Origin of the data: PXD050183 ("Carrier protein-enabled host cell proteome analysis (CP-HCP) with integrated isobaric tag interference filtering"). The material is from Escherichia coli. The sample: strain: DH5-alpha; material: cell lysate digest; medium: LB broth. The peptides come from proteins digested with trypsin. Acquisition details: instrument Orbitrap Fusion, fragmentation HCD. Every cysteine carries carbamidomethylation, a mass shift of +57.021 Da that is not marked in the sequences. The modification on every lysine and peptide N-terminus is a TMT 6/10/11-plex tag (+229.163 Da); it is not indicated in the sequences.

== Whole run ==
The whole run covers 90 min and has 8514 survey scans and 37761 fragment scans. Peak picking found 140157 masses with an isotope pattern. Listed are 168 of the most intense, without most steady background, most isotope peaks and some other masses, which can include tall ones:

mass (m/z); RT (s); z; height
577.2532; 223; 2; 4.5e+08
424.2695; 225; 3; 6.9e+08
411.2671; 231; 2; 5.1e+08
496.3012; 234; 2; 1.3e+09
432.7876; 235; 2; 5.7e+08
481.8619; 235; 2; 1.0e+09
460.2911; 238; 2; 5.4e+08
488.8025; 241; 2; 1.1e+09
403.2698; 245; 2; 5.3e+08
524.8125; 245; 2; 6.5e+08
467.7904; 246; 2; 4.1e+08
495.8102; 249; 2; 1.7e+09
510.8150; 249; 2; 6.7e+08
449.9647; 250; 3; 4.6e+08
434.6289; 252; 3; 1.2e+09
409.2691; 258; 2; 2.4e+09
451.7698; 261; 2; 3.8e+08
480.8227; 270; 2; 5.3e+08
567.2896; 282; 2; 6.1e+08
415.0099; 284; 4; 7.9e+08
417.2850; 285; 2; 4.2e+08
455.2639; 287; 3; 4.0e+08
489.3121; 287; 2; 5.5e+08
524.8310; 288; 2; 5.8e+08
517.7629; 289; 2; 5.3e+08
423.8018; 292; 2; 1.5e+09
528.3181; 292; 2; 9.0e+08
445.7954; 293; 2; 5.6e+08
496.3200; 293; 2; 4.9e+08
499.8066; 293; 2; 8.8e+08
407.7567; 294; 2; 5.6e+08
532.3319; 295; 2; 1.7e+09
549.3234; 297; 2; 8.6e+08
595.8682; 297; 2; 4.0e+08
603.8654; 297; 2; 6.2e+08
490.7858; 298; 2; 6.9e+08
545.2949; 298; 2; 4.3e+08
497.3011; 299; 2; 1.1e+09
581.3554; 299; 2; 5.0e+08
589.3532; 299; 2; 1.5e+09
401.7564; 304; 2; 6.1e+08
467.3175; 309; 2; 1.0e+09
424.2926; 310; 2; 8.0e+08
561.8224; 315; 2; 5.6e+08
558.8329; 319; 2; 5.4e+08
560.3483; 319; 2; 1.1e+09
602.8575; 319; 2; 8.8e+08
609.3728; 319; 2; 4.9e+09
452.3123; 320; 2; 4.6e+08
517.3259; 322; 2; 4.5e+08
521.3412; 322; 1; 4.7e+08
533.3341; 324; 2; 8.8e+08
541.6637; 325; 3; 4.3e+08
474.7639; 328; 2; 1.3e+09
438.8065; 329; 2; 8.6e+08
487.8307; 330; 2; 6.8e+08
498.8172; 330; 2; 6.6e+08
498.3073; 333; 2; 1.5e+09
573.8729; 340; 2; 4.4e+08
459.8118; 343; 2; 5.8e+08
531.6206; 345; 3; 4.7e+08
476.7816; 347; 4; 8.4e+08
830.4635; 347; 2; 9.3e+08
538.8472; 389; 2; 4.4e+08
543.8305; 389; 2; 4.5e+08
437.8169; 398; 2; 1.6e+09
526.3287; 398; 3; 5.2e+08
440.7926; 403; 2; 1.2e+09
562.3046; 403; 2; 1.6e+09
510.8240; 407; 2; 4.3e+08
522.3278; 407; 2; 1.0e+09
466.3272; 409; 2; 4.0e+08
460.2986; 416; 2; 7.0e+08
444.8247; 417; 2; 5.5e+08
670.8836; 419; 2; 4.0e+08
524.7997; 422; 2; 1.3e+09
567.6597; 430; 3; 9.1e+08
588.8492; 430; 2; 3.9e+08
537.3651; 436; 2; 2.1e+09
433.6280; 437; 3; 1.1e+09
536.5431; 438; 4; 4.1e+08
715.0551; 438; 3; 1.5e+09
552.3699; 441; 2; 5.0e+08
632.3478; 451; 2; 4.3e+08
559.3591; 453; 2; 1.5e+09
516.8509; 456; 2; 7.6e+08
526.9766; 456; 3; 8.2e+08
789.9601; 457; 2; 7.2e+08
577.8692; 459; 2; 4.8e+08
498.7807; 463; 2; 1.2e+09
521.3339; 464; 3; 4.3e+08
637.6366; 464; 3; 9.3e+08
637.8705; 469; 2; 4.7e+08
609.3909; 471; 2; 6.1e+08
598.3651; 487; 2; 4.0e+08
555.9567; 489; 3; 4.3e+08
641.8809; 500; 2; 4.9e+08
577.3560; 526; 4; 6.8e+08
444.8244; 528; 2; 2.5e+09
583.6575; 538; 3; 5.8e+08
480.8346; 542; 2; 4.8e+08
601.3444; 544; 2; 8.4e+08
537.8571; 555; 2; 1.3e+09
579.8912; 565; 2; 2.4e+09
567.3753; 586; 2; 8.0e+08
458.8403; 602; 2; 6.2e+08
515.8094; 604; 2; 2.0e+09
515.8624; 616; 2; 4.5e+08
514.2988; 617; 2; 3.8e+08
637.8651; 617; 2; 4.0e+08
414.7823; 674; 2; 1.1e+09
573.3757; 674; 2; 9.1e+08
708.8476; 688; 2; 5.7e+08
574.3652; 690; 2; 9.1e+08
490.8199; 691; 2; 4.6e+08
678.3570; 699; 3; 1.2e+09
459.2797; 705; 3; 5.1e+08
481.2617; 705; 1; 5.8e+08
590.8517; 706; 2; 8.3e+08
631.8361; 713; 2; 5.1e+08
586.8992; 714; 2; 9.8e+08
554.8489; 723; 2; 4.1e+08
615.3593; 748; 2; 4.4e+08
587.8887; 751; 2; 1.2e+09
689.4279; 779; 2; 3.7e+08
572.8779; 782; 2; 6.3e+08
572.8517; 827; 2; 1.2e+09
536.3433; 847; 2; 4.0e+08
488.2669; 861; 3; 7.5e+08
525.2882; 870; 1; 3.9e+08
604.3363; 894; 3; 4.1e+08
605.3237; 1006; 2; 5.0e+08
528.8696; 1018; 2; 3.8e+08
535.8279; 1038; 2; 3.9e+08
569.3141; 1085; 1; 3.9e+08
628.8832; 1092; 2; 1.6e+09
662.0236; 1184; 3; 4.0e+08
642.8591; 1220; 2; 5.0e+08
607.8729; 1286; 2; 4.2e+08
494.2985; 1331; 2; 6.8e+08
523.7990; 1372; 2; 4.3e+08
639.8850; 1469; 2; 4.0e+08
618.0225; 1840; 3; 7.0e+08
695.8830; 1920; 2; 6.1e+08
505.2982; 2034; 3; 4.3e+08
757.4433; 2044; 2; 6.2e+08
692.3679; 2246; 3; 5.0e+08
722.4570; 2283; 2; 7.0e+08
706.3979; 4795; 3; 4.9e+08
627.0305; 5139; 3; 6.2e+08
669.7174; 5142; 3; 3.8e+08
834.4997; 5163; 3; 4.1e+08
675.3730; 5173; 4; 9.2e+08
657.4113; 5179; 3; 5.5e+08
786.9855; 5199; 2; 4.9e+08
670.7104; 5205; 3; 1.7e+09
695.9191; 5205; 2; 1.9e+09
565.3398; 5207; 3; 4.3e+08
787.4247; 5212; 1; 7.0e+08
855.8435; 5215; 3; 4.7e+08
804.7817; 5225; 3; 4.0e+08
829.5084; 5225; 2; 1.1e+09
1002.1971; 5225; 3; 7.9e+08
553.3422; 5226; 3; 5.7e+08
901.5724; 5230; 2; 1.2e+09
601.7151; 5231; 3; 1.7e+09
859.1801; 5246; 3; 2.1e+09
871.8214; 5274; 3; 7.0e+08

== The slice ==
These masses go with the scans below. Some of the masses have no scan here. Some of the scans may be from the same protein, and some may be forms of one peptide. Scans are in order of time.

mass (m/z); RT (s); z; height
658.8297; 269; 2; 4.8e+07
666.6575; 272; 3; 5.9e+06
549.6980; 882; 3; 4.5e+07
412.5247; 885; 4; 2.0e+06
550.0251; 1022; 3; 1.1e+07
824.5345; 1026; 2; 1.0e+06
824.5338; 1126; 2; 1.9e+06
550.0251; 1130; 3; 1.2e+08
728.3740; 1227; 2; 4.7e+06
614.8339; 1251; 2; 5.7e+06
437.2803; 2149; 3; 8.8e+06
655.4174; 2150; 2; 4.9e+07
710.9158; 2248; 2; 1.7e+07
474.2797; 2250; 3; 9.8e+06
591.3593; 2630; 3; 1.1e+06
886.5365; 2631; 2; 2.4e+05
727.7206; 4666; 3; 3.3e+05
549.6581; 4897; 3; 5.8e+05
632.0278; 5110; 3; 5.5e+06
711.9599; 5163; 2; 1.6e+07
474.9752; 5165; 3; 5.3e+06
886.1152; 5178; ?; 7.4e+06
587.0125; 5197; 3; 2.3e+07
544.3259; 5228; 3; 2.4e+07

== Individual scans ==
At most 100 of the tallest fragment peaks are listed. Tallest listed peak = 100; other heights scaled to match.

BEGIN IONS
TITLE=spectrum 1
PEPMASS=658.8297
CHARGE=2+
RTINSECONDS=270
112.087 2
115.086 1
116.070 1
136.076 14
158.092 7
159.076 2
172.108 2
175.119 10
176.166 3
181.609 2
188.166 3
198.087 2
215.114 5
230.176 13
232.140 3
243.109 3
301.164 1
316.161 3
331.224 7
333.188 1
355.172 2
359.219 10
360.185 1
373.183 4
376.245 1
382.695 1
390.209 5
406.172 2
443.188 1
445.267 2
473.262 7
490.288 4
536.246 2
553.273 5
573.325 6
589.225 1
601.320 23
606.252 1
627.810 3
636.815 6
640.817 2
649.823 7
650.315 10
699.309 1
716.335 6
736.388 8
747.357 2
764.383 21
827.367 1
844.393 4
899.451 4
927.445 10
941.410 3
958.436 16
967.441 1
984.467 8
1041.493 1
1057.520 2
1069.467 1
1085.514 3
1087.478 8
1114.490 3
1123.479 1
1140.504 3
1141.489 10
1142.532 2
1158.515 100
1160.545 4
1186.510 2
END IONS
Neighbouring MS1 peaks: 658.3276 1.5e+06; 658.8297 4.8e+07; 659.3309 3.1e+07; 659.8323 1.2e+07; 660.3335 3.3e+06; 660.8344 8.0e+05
Candidates:
1. ENQYYGTGR, probability 99%
Matched peaks: 112.09 [imm R-NH3], 136.08 [imm Y], 158.09 [y(1)-NH3], 159.08 [internal GT], 175.12 [y(1)], 215.11 [y(2)-NH3], 232.14 [y(2)], 243.11 [internal NQ], 316.16 [y(3)-NH3], 333.19 [y(3)], 373.18 [y(4)-NH3], 390.21 [y(4)], 406.17 [internal NQY], 473.26 [b(2)], 536.25 [y(5)-NH3], 553.27 [y(5)], 573.33 [a(3)], 601.32 [b(3)], 649.82 [prec-H2O^2], 650.32 [prec-NH3^2], 699.31 [y(6)-NH3], 716.34 [y(6)], 747.36 [b(4)-NH3], 764.38 [b(4)], 827.37 [y(7)-NH3], 844.39 [y(7)], 899.45 [a(5)], 927.45 [b(5)], 941.41 [y(8)-NH3], 958.44 [y(8)], 967.44 [b(6)-NH3], 984.47 [b(6)], 1057.52 [a(7)], 1085.51 [b(7)], 1142.53 [b(8)]

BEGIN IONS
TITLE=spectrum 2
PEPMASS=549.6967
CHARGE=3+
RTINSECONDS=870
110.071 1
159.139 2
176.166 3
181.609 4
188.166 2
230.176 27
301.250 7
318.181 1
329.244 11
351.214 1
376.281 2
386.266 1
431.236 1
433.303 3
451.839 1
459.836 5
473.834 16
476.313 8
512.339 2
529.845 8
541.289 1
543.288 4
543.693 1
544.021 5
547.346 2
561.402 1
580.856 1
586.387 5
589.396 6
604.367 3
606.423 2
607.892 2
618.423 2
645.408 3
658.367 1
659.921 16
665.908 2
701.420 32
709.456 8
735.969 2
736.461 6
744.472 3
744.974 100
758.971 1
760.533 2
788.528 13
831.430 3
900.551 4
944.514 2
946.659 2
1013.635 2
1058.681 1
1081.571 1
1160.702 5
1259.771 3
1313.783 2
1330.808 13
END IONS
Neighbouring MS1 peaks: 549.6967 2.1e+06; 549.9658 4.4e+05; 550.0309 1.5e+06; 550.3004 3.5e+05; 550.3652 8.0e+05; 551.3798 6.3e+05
Candidates:
1. VFIKPGNGK, probability 99%
Matched peaks: 301.25 [a(1)], 329.24 [b(1)], 351.21 [y(5)^2], 376.28 [y(1)], 433.30 [y(2)], 473.83 [b(4)^2], 476.31 [b(2)], 529.85 [y(6)^2], 543.69 [prec-H2O^3], 544.02 [prec-NH3^3], 547.35 [y(3)], 561.40 [a(3)], 586.39 [y(7)^2], 589.40 [b(3)], 604.37 [y(4)], 607.89 [b(7)^2], 618.42 [internal FIK], 659.92 [y(8)^2], 701.42 [y(5)], 946.66 [b(4)], 1058.68 [y(6)]

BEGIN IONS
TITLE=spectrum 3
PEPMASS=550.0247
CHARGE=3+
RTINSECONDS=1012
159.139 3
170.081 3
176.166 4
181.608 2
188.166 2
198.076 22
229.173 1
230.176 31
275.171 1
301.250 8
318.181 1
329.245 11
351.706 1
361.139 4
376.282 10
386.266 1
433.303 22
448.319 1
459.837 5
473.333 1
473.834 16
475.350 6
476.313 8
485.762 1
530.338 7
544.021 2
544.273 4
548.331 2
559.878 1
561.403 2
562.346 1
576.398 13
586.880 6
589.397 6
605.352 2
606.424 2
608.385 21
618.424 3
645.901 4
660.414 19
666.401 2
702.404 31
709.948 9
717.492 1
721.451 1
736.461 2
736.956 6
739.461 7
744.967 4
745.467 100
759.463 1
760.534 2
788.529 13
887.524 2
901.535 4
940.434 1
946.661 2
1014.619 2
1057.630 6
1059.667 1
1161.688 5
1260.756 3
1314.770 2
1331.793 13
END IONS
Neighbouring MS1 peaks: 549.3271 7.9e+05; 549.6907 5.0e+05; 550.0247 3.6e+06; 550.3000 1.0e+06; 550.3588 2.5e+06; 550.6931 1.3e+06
Relative to scan 2, this peptide measures about 0.98 Da heavier. Recurring here: scan 2's b(1), b(2), b(3), b(4), b(4)^2, y(1) and y(2). Moved by the same mass, divided by the ion's charge: that scan's b(7)^2 to 608.39, y(3) to 548.33, y(4) to 605.35, y(5) to 702.40, y(5)^2 to 351.71.
Candidates:
1. VFIKPGN(+0.98)GK, probability 99%
Matched peaks: 301.25 [a(1)], 329.25 [b(1)], 351.71 [y(5)^2], 376.28 [y(1)], 433.30 [y(2)], 448.32 [a(2)], 473.83 [b(4)^2], 476.31 [b(2)], 530.34 [y(6)^2], 544.02 [prec-H2O^3], 548.33 [y(3)], 561.40 [a(3)], 586.88 [y(7)^2], 589.40 [b(3)], 605.35 [y(4)], 608.39 [b(7)^2], 618.42 [internal FIK], 660.41 [y(8)^2], 702.40 [y(5)], 946.66 [b(4)], 1059.67 [y(6)]

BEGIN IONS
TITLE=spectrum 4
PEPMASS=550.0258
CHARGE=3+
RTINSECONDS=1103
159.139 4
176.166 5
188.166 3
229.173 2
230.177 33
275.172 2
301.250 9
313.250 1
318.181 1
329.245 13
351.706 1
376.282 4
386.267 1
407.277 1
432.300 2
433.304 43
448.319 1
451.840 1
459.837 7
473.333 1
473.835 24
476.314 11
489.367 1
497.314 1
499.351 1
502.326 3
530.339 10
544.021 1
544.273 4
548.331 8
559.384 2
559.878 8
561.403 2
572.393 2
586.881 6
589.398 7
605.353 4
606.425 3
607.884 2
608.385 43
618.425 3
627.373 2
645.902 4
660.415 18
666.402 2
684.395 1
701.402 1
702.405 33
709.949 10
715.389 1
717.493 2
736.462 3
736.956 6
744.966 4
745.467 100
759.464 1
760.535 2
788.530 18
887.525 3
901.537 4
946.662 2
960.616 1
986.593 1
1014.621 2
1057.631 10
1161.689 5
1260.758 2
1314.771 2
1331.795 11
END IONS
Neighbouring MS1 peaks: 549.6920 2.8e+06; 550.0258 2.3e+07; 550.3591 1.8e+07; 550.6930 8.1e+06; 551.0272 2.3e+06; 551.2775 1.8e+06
Same precursor as scan 3, but 2 min later. Shared peaks include scan 3's y(2), y(3), y(4), y(5), y(5)^2, y(6)^2, y(7)^2 and y(8)^2.
Candidates:
1. VFIKPGN(+0.98)GK, probability 99%
Matched peaks: 301.25 [a(1)], 329.25 [b(1)], 351.71 [y(5)^2], 376.28 [y(1)], 433.30 [y(2)], 448.32 [a(2)], 473.84 [b(4)^2], 476.31 [b(2)], 530.34 [y(6)^2], 544.02 [prec-H2O^3], 548.33 [y(3)], 561.40 [a(3)], 586.88 [y(7)^2], 589.40 [b(3)], 605.35 [y(4)], 608.39 [b(7)^2], 618.43 [internal FIK], 627.37 [internal KPGN(+0.98)], 660.42 [y(8)^2], 702.41 [y(5)], 946.66 [b(4)]

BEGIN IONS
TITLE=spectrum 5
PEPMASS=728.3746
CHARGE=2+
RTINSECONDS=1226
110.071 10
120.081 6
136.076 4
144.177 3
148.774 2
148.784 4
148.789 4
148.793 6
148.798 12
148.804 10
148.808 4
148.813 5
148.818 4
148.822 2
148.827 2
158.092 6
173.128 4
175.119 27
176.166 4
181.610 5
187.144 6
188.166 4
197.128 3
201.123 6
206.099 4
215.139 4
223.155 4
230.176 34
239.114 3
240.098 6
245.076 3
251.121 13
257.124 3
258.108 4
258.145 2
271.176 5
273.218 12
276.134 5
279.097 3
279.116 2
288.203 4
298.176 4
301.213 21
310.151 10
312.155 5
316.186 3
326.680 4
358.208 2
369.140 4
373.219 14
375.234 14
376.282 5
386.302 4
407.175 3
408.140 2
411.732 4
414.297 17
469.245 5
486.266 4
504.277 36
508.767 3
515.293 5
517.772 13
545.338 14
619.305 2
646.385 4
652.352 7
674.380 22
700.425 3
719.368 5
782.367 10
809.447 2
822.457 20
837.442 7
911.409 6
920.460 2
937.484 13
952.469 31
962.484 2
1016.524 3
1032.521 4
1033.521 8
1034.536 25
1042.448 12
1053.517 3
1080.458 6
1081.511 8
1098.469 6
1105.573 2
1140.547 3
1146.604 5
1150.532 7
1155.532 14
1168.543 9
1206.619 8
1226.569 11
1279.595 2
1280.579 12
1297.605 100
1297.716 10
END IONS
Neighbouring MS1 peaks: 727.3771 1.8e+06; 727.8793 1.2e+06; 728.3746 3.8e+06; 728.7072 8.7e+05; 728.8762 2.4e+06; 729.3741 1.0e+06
Candidates:
1. ALMEYDESLR, probability 99%
Matched peaks: 136.08 [imm Y], 158.09 [y(1)-NH3], 175.12 [y(1)], 271.18 [y(2)-NH3], 288.20 [y(2)], 301.21 [b(1)], 310.15 [y(5)^2], 358.21 [y(3)-NH3], 375.23 [y(3)], 386.30 [a(2)], 408.14 [internal EYD], 414.30 [b(2)], 486.27 [y(4)-H2O], 504.28 [y(4)], 545.34 [b(3)], 619.31 [y(5)], 674.38 [b(4)], 719.37 [prec-H2O^2], 782.37 [y(6)], 809.45 [a(5)], 837.44 [b(5)], 911.41 [y(7)], 952.47 [b(6)], 1042.45 [y(8)], 1053.52 [a(7)], 1081.51 [b(7)], 1140.55 [a(8)], 1150.53 [b(8)-H2O], 1155.53 [y(9)], 1168.54 [b(8)]

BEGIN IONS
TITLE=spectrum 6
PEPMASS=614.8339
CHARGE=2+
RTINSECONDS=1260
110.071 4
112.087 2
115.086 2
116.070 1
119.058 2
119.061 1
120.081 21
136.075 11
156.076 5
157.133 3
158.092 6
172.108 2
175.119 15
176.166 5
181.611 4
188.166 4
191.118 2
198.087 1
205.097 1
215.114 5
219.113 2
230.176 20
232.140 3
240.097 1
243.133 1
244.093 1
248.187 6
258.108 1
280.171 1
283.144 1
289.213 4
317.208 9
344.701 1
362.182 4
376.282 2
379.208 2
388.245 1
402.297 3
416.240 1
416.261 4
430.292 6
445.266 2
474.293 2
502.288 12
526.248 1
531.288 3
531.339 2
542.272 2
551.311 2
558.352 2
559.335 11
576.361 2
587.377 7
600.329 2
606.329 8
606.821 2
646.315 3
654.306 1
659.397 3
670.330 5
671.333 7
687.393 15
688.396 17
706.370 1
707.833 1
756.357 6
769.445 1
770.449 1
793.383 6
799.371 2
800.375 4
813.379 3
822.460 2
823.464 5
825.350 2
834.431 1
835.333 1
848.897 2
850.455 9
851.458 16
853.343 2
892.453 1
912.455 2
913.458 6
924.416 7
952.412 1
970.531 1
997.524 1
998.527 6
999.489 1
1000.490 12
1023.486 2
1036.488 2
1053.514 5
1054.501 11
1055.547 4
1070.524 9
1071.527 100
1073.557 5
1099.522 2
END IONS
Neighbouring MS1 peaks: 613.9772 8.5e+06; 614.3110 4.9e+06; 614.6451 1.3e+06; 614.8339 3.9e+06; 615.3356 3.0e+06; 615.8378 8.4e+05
Candidates:
1. SLEQYFGR, probability 99%
Matched peaks: 112.09 [imm R-NH3], 120.08 [imm F], 136.08 [imm Y], 158.09 [y(1)-NH3], 175.12 [y(1)], 215.11 [y(2)-NH3], 232.14 [y(2)], 362.18 [y(3)-NH3], 379.21 [y(3)], 402.30 [a(2)], 430.29 [b(2)], 531.34 [a(3)], 542.27 [y(4)], 559.34 [b(3)], 670.33 [y(5)], 687.39 [b(4)], 799.37 [y(6)], 822.46 [a(5)], 850.46 [b(5)], 912.46 [y(7)], 997.52 [b(6)]

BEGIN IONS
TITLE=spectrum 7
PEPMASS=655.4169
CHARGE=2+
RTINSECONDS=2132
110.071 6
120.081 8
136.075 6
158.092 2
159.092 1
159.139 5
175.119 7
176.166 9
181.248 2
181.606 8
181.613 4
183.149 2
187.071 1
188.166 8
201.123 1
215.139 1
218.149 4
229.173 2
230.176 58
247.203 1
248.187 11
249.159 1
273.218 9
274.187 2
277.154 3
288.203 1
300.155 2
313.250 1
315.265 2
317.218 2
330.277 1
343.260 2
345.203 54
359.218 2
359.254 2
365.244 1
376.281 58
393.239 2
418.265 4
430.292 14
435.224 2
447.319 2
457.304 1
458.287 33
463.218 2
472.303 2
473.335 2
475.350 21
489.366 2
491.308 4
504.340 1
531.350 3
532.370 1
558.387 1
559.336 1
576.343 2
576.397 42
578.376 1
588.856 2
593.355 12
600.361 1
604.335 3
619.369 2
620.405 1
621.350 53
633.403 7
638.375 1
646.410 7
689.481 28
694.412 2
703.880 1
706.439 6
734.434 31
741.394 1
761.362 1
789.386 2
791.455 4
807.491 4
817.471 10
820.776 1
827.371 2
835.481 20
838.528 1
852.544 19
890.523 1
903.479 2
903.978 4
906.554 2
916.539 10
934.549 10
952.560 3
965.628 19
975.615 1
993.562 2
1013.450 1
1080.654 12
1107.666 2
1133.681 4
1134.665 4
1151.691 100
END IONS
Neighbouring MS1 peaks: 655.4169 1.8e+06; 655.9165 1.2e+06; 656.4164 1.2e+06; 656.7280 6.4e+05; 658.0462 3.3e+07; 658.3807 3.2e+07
Candidates:
1. DLYITVK, probability 99%
Matched peaks: 136.08 [imm Y], 201.12 [internal TV], 215.14 [internal IT], 249.16 [internal LY-CO], 277.15 [internal LY], 345.20 [b(1)], 359.25 [y(1)-NH3], 376.28 [y(1)], 418.27 [y(5)-NH3^2], 430.29 [a(2)], 458.29 [b(2)], 475.35 [y(2)], 558.39 [y(3)-H2O], 576.40 [y(3)], 593.36 [a(3)], 621.35 [b(3)], 646.41 [prec-H2O^2], 689.48 [y(4)], 706.44 [a(4)], 734.43 [b(4)], 807.49 [a(5)], 817.47 [b(5)-H2O], 835.48 [b(5)], 852.54 [y(5)], 906.55 [a(6)], 916.54 [b(6)-H2O], 934.55 [b(6)], 965.63 [y(6)]

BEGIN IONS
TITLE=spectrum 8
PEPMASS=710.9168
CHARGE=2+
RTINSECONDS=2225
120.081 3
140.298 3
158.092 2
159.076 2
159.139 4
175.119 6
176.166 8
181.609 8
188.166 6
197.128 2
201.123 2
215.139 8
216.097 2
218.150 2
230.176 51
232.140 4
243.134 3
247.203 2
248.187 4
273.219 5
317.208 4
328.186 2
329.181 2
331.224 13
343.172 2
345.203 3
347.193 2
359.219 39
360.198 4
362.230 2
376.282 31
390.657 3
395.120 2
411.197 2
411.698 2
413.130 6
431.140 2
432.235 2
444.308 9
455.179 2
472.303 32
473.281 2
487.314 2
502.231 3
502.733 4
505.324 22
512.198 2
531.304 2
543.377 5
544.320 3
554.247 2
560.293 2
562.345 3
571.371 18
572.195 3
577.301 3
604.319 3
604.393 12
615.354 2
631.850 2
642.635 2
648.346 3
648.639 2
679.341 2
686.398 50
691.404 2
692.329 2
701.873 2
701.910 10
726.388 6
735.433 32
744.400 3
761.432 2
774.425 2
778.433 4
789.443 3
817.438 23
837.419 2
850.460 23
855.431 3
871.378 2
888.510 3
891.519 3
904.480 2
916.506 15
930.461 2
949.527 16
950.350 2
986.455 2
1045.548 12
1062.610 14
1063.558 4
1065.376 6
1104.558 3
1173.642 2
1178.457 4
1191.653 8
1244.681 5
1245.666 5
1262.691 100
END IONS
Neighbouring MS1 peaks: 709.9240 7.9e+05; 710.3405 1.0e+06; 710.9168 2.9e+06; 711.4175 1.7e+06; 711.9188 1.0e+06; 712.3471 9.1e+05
Candidates:
1. ELVDMVEK, probability 99%
Matched peaks: 328.19 [internal LVD], 331.22 [a(1)], 359.22 [b(1)], 376.28 [y(1)], 444.31 [a(2)], 472.30 [b(2)], 487.31 [y(2)-H2O], 505.32 [y(2)], 543.38 [a(3)], 571.37 [b(3)], 604.39 [y(3)], 686.40 [b(4)], 701.91 [prec-H2O^2], 735.43 [y(4)], 789.44 [a(5)], 817.44 [b(5)], 850.46 [y(5)], 888.51 [a(6)], 916.51 [b(6)], 949.53 [y(6)], 1045.55 [b(7)], 1062.61 [y(7)]

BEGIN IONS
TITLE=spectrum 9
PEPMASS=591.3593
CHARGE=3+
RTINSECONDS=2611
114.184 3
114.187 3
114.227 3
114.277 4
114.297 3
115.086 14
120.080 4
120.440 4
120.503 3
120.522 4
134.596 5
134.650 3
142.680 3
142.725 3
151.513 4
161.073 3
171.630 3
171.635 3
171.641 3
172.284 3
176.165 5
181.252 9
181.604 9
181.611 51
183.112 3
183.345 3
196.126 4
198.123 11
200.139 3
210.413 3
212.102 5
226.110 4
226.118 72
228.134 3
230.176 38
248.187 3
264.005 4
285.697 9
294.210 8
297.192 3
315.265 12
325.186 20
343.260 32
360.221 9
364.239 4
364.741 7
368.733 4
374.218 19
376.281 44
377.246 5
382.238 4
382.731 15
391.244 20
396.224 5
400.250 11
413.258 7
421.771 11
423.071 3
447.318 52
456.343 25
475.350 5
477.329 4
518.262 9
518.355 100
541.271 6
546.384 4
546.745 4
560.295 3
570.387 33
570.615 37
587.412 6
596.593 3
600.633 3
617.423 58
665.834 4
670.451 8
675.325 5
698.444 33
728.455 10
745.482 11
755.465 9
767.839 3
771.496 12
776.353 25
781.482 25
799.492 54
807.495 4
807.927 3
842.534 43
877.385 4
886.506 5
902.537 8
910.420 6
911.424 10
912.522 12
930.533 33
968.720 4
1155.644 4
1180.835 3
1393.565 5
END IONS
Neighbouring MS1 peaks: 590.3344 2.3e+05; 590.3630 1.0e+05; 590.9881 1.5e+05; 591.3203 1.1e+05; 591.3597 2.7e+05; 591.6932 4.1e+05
Candidates:
1. ILNQTMPQVAAK, probability 99%
Matched peaks: 198.12 [internal PQ-CO], 200.14 [internal LN-CO], 226.12 [internal PQ], 228.13 [internal LN], 315.27 [a(1)], 343.26 [b(1)], 376.28 [y(1)], 413.26 [y(6)-NH3^2], 421.77 [y(6)^2], 447.32 [y(2)], 456.34 [b(2)], 518.36 [y(3)], 570.39 [b(3)], 617.42 [y(4)], 670.45 [a(4)], 698.44 [b(4)], 728.46 [y(5)-NH3], 745.48 [y(5)], 771.50 [a(5)], 781.48 [b(5)-H2O], 799.49 [b(5)], 842.53 [y(6)], 902.54 [a(6)], 912.52 [b(6)-H2O], 930.53 [b(6)], 1155.64 [b(8)]

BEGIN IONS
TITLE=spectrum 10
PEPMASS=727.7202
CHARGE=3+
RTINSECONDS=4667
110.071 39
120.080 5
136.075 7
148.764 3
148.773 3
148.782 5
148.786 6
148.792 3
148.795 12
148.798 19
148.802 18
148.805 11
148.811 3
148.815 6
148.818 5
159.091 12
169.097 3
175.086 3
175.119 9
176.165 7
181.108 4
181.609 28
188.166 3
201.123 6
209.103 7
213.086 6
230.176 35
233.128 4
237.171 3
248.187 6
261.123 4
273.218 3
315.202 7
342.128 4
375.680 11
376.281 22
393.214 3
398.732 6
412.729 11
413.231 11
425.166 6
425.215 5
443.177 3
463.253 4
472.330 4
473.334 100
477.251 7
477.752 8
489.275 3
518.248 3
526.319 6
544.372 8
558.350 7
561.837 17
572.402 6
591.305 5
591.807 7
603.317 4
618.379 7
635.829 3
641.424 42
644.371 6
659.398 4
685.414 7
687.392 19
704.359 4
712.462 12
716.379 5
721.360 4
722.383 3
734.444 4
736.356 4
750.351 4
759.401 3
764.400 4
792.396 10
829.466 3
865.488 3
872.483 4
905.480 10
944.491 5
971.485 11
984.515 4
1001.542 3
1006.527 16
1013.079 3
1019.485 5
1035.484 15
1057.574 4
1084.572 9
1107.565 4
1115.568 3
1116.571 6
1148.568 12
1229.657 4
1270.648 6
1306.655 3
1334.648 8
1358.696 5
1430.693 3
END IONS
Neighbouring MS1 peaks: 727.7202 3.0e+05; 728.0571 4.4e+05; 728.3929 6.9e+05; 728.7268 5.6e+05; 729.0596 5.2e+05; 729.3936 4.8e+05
Candidates:
1. TLNEHELDQLDNIIER, probability 80%
Matched peaks: 110.07 [imm H], 175.12 [y(1)], 412.73 [b(5)^2], 413.23 [b(5)^2 iso1], 477.25 [b(6)^2], 477.75 [b(6)^2 iso1], 558.35 [b(3)], 591.31 [b(8)^2], 591.81 [b(8)^2 iso1], 644.37 [y(5)], 659.40 [a(4)], 687.39 [b(4)], 759.40 [y(6)], 872.48 [y(7)], 1115.57 [y(9)]

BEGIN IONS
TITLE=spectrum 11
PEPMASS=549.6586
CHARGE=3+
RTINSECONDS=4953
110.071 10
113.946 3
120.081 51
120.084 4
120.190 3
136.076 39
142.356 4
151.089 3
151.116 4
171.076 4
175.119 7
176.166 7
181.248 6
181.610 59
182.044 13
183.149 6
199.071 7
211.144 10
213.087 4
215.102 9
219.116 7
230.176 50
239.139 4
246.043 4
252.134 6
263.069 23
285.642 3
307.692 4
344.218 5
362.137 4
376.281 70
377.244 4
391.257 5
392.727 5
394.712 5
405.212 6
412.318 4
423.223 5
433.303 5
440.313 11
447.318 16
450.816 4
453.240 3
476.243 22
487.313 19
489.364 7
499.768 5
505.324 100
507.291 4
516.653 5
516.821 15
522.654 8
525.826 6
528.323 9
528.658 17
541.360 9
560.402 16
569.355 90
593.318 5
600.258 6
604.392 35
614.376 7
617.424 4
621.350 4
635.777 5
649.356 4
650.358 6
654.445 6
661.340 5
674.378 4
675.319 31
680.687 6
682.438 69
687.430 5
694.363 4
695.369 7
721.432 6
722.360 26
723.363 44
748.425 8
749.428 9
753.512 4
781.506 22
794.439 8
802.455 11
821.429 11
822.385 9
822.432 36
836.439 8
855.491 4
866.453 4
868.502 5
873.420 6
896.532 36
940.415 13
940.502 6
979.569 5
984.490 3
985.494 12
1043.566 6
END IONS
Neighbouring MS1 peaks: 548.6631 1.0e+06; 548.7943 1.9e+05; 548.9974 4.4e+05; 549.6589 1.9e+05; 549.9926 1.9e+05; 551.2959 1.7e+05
Against scan 8, the neutral mass is about 226.13 Da heavier. The peaks in common include that scan's y(1), y(2) and y(3). Shifted by that mass: that scan's b(5) to 1043.57 (b(7) here).
Candidates:
1. PLELVDM(+15.99)VEK, probability 99%
Matched peaks: 376.28 [y(1)], 412.32 [a(2)], 440.31 [b(2)], 487.31 [y(2)-H2O], 505.32 [y(2)], 528.32 [prec-CH4SO^3], 541.36 [a(3)], 569.36 [b(3)], 604.39 [y(3)], 654.45 [a(4)], 682.44 [b(4)], 687.43 [y(4)-CH4SO], 753.51 [a(5)], 781.51 [b(5)], 802.46 [y(5)-CH4SO], 866.45 [y(5)], 896.53 [b(6)], 979.57 [b(7)-CH4SO], 1043.57 [b(7)]

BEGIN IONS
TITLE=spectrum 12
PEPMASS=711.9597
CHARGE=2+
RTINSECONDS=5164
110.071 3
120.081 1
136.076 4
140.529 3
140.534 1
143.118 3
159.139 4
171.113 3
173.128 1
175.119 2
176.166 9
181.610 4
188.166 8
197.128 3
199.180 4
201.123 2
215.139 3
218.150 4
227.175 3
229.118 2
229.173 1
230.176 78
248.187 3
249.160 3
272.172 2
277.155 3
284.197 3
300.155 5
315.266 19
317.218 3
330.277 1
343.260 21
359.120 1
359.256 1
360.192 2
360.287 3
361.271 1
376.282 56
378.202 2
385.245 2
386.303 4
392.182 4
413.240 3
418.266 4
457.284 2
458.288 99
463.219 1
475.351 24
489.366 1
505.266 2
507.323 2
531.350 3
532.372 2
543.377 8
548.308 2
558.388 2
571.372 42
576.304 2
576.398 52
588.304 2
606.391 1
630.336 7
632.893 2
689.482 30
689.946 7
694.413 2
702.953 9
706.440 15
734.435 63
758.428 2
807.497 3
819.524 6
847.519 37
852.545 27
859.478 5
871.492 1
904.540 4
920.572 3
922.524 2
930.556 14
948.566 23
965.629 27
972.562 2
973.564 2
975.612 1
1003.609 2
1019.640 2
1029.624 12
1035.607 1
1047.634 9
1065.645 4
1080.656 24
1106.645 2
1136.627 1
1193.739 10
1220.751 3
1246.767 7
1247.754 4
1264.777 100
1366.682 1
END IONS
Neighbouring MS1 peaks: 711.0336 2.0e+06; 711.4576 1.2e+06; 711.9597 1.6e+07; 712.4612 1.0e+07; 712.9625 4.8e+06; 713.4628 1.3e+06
Against scan 7, this peptide measures about 113.09 Da heavier. Shared peaks include that scan's y(1), y(2), y(3), y(4), y(5) and y(6). Shifted by that mass: that scan's b(1) to 458.29 (b(2) here), b(2) to 571.37 (b(3) here), b(3) to 734.44 (b(4) here), b(4) to 847.52 (b(5) here), b(5) to 948.57 (b(6) here).
Candidates:
1. LDLYITVK, probability 99%
Matched peaks: 136.08 [imm Y], 173.13 [internal TV-CO], 197.13 [internal IT-H2O], 201.12 [internal TV], 215.14 [internal IT], 229.12 [internal DL], 249.16 [internal LY-CO], 277.16 [internal LY], 315.27 [a(1)], 343.26 [b(1)], 359.26 [y(1)-NH3], 376.28 [y(1)], 418.27 [y(5)-NH3^2], 458.29 [b(2)], 475.35 [y(2)], 543.38 [a(3)], 558.39 [y(3)-H2O], 571.37 [b(3)], 576.40 [y(3)], 689.48 [y(4)], 702.95 [prec-H2O^2], 706.44 [a(4)], 734.44 [b(4)], 819.52 [a(5)], 847.52 [b(5)], 852.55 [y(5)], 920.57 [a(6)], 930.56 [b(6)-H2O], 948.57 [b(6)], 965.63 [y(6)], 1019.64 [a(7)], 1029.62 [b(7)-H2O], 1047.63 [b(7)], 1080.66 [y(7)]

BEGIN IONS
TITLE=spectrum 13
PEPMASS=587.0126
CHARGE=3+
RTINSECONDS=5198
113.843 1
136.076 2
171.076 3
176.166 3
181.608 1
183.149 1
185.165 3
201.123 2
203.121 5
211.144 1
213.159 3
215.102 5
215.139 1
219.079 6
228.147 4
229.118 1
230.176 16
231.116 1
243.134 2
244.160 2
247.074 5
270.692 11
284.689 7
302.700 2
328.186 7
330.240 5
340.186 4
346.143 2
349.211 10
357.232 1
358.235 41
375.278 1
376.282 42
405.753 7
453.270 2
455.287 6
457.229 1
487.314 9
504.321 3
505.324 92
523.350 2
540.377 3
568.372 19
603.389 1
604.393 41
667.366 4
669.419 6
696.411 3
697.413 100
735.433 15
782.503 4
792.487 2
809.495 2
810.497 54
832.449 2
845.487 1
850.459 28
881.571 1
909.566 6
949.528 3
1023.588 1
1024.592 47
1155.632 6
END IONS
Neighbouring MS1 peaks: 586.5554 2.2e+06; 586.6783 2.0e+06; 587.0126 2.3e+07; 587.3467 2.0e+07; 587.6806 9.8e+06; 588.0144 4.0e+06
Against scan 8, the neutral mass is about 338.20 Da heavier. The peaks in common include scan 8's y(1), y(2), y(3), y(4), y(5) and y(6). Moved by the same mass: that scan's b(1) to 697.41 (b(4) here), b(2) to 810.50 (b(5) here), b(3) to 909.57 (b(6) here), b(4) to 1024.59 (b(7) here), b(5) to 1155.63 (b(8) here).
Candidates:
1. QPLELVDMVEK, probability 99%
Matched peaks: 183.15 [internal PL-CO], 185.17 [internal LV-CO], 201.12 [internal VE-CO], 203.12 [internal MV-CO], 211.14 [internal PL], 213.16 [internal LV], 215.10 [internal VD], 215.14 [internal LE-CO], 219.08 [internal DM-CO], 229.12 [internal VE], 231.12 [internal MV], 243.13 [internal LE], 244.16 [y(2)-H2O^2], 247.07 [internal DM], 302.70 [y(3)^2], 328.19 [internal LVD], 330.24 [a(1)], 340.19 [internal PLE], 346.14 [internal VDM], 358.24 [b(1)], 376.28 [y(1)], 455.29 [b(2)], 487.31 [y(2)-H2O], 505.32 [y(2)], 540.38 [a(3)], 568.37 [b(3)], 604.39 [y(3)], 669.42 [a(4)], 697.41 [b(4)], 735.43 [y(4)], 782.50 [a(5)], 792.49 [b(5)-H2O], 810.50 [b(5)], 832.45 [y(5)-H2O], 850.46 [y(5)], 881.57 [a(6)], 909.57 [b(6)], 949.53 [y(6)], 1024.59 [b(7)], 1155.63 [b(8)]

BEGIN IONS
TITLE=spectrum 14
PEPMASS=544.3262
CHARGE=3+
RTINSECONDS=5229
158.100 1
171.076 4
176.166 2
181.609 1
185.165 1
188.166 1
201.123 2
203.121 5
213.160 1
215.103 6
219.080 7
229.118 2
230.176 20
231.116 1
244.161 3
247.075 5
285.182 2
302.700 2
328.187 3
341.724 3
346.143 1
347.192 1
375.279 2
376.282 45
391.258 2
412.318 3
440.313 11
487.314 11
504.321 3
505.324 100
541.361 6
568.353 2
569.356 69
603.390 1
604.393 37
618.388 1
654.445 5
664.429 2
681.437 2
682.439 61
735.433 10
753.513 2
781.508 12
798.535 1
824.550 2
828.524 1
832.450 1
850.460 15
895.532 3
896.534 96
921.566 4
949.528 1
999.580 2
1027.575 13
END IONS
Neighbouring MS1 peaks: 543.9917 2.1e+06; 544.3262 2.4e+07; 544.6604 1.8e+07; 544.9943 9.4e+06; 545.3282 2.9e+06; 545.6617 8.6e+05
Against scan 11, the neutral mass is about 16.00 Da lighter. Recurring here: that scan's b(2), b(3), b(4), b(5), b(6), y(1), y(2) and y(3). Moved by the same mass: that scan's b(7) to 1027.58, y(5) to 850.46.
Candidates:
1. PLELVDMVEK, probability 99%
Matched peaks: 185.17 [internal LV-CO], 201.12 [internal VE-CO], 203.12 [internal MV-CO], 213.16 [internal LV], 215.10 [internal VD], 219.08 [internal DM-CO], 229.12 [internal VE], 231.12 [internal MV], 244.16 [y(2)-H2O^2], 247.08 [internal DM], 302.70 [y(3)^2], 328.19 [internal LVD], 346.14 [internal VDM], 376.28 [y(1)], 412.32 [a(2)], 440.31 [b(2)], 487.31 [y(2)-H2O], 505.32 [y(2)], 541.36 [a(3)], 569.36 [b(3)], 604.39 [y(3)], 654.45 [a(4)], 664.43 [b(4)-H2O], 682.44 [b(4)], 735.43 [y(4)], 753.51 [a(5)], 781.51 [b(5)], 832.45 [y(5)-H2O], 850.46 [y(5)], 896.53 [b(6)], 949.53 [y(6)], 999.58 [a(7)], 1027.58 [b(7)]

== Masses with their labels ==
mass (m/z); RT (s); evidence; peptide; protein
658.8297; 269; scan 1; ENQYYGTGR; rpsI
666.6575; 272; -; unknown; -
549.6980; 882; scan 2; VFIKPGNGK; rpsI
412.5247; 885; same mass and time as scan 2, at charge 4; VFIKPGNGK; rpsI
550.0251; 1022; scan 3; VFIKPGN(+0.98)GK; rpsI
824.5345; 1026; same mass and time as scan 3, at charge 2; VFIKPGN(+0.98)GK; rpsI
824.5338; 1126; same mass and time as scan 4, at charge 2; VFIKPGN(+0.98)GK; rpsI
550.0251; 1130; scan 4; VFIKPGN(+0.98)GK; rpsI
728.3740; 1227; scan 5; ALMEYDESLR; rpsI
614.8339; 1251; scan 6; SLEQYFGR; rpsI
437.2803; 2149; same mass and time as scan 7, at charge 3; DLYITVK; rpsI
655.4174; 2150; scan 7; DLYITVK; rpsI
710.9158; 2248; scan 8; ELVDMVEK; rpsI
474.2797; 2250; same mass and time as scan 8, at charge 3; ELVDMVEK; rpsI
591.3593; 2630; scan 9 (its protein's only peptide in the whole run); ILNQTMPQVAAK; murG (rests on one peptide)
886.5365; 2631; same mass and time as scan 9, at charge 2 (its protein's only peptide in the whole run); ILNQTMPQVAAK; murG (rests on one peptide)
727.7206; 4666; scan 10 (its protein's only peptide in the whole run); TLNEHELDQLDNIIER (uncertain); fnr, if the peptide is right (rests on one peptide)
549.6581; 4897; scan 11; PLELVDM(+15.99)VEK; rpsI
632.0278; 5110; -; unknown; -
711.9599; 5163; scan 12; LDLYITVK; rpsI
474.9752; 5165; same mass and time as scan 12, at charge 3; LDLYITVK; rpsI
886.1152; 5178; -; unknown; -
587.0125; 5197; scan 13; QPLELVDMVEK; rpsI
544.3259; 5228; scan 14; PLELVDMVEK; rpsI

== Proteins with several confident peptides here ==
- Scans 1, 2, 3, 4, 5, 6, 7, 8, 11, 12, 13 and 14: 9 peptides of Small ribosomal subunit protein uS9 (rpsI, P0A7X5). These scans cover residues 3-11, 19-27, 34-41, 50-68 and 86-95 of its 130 residues.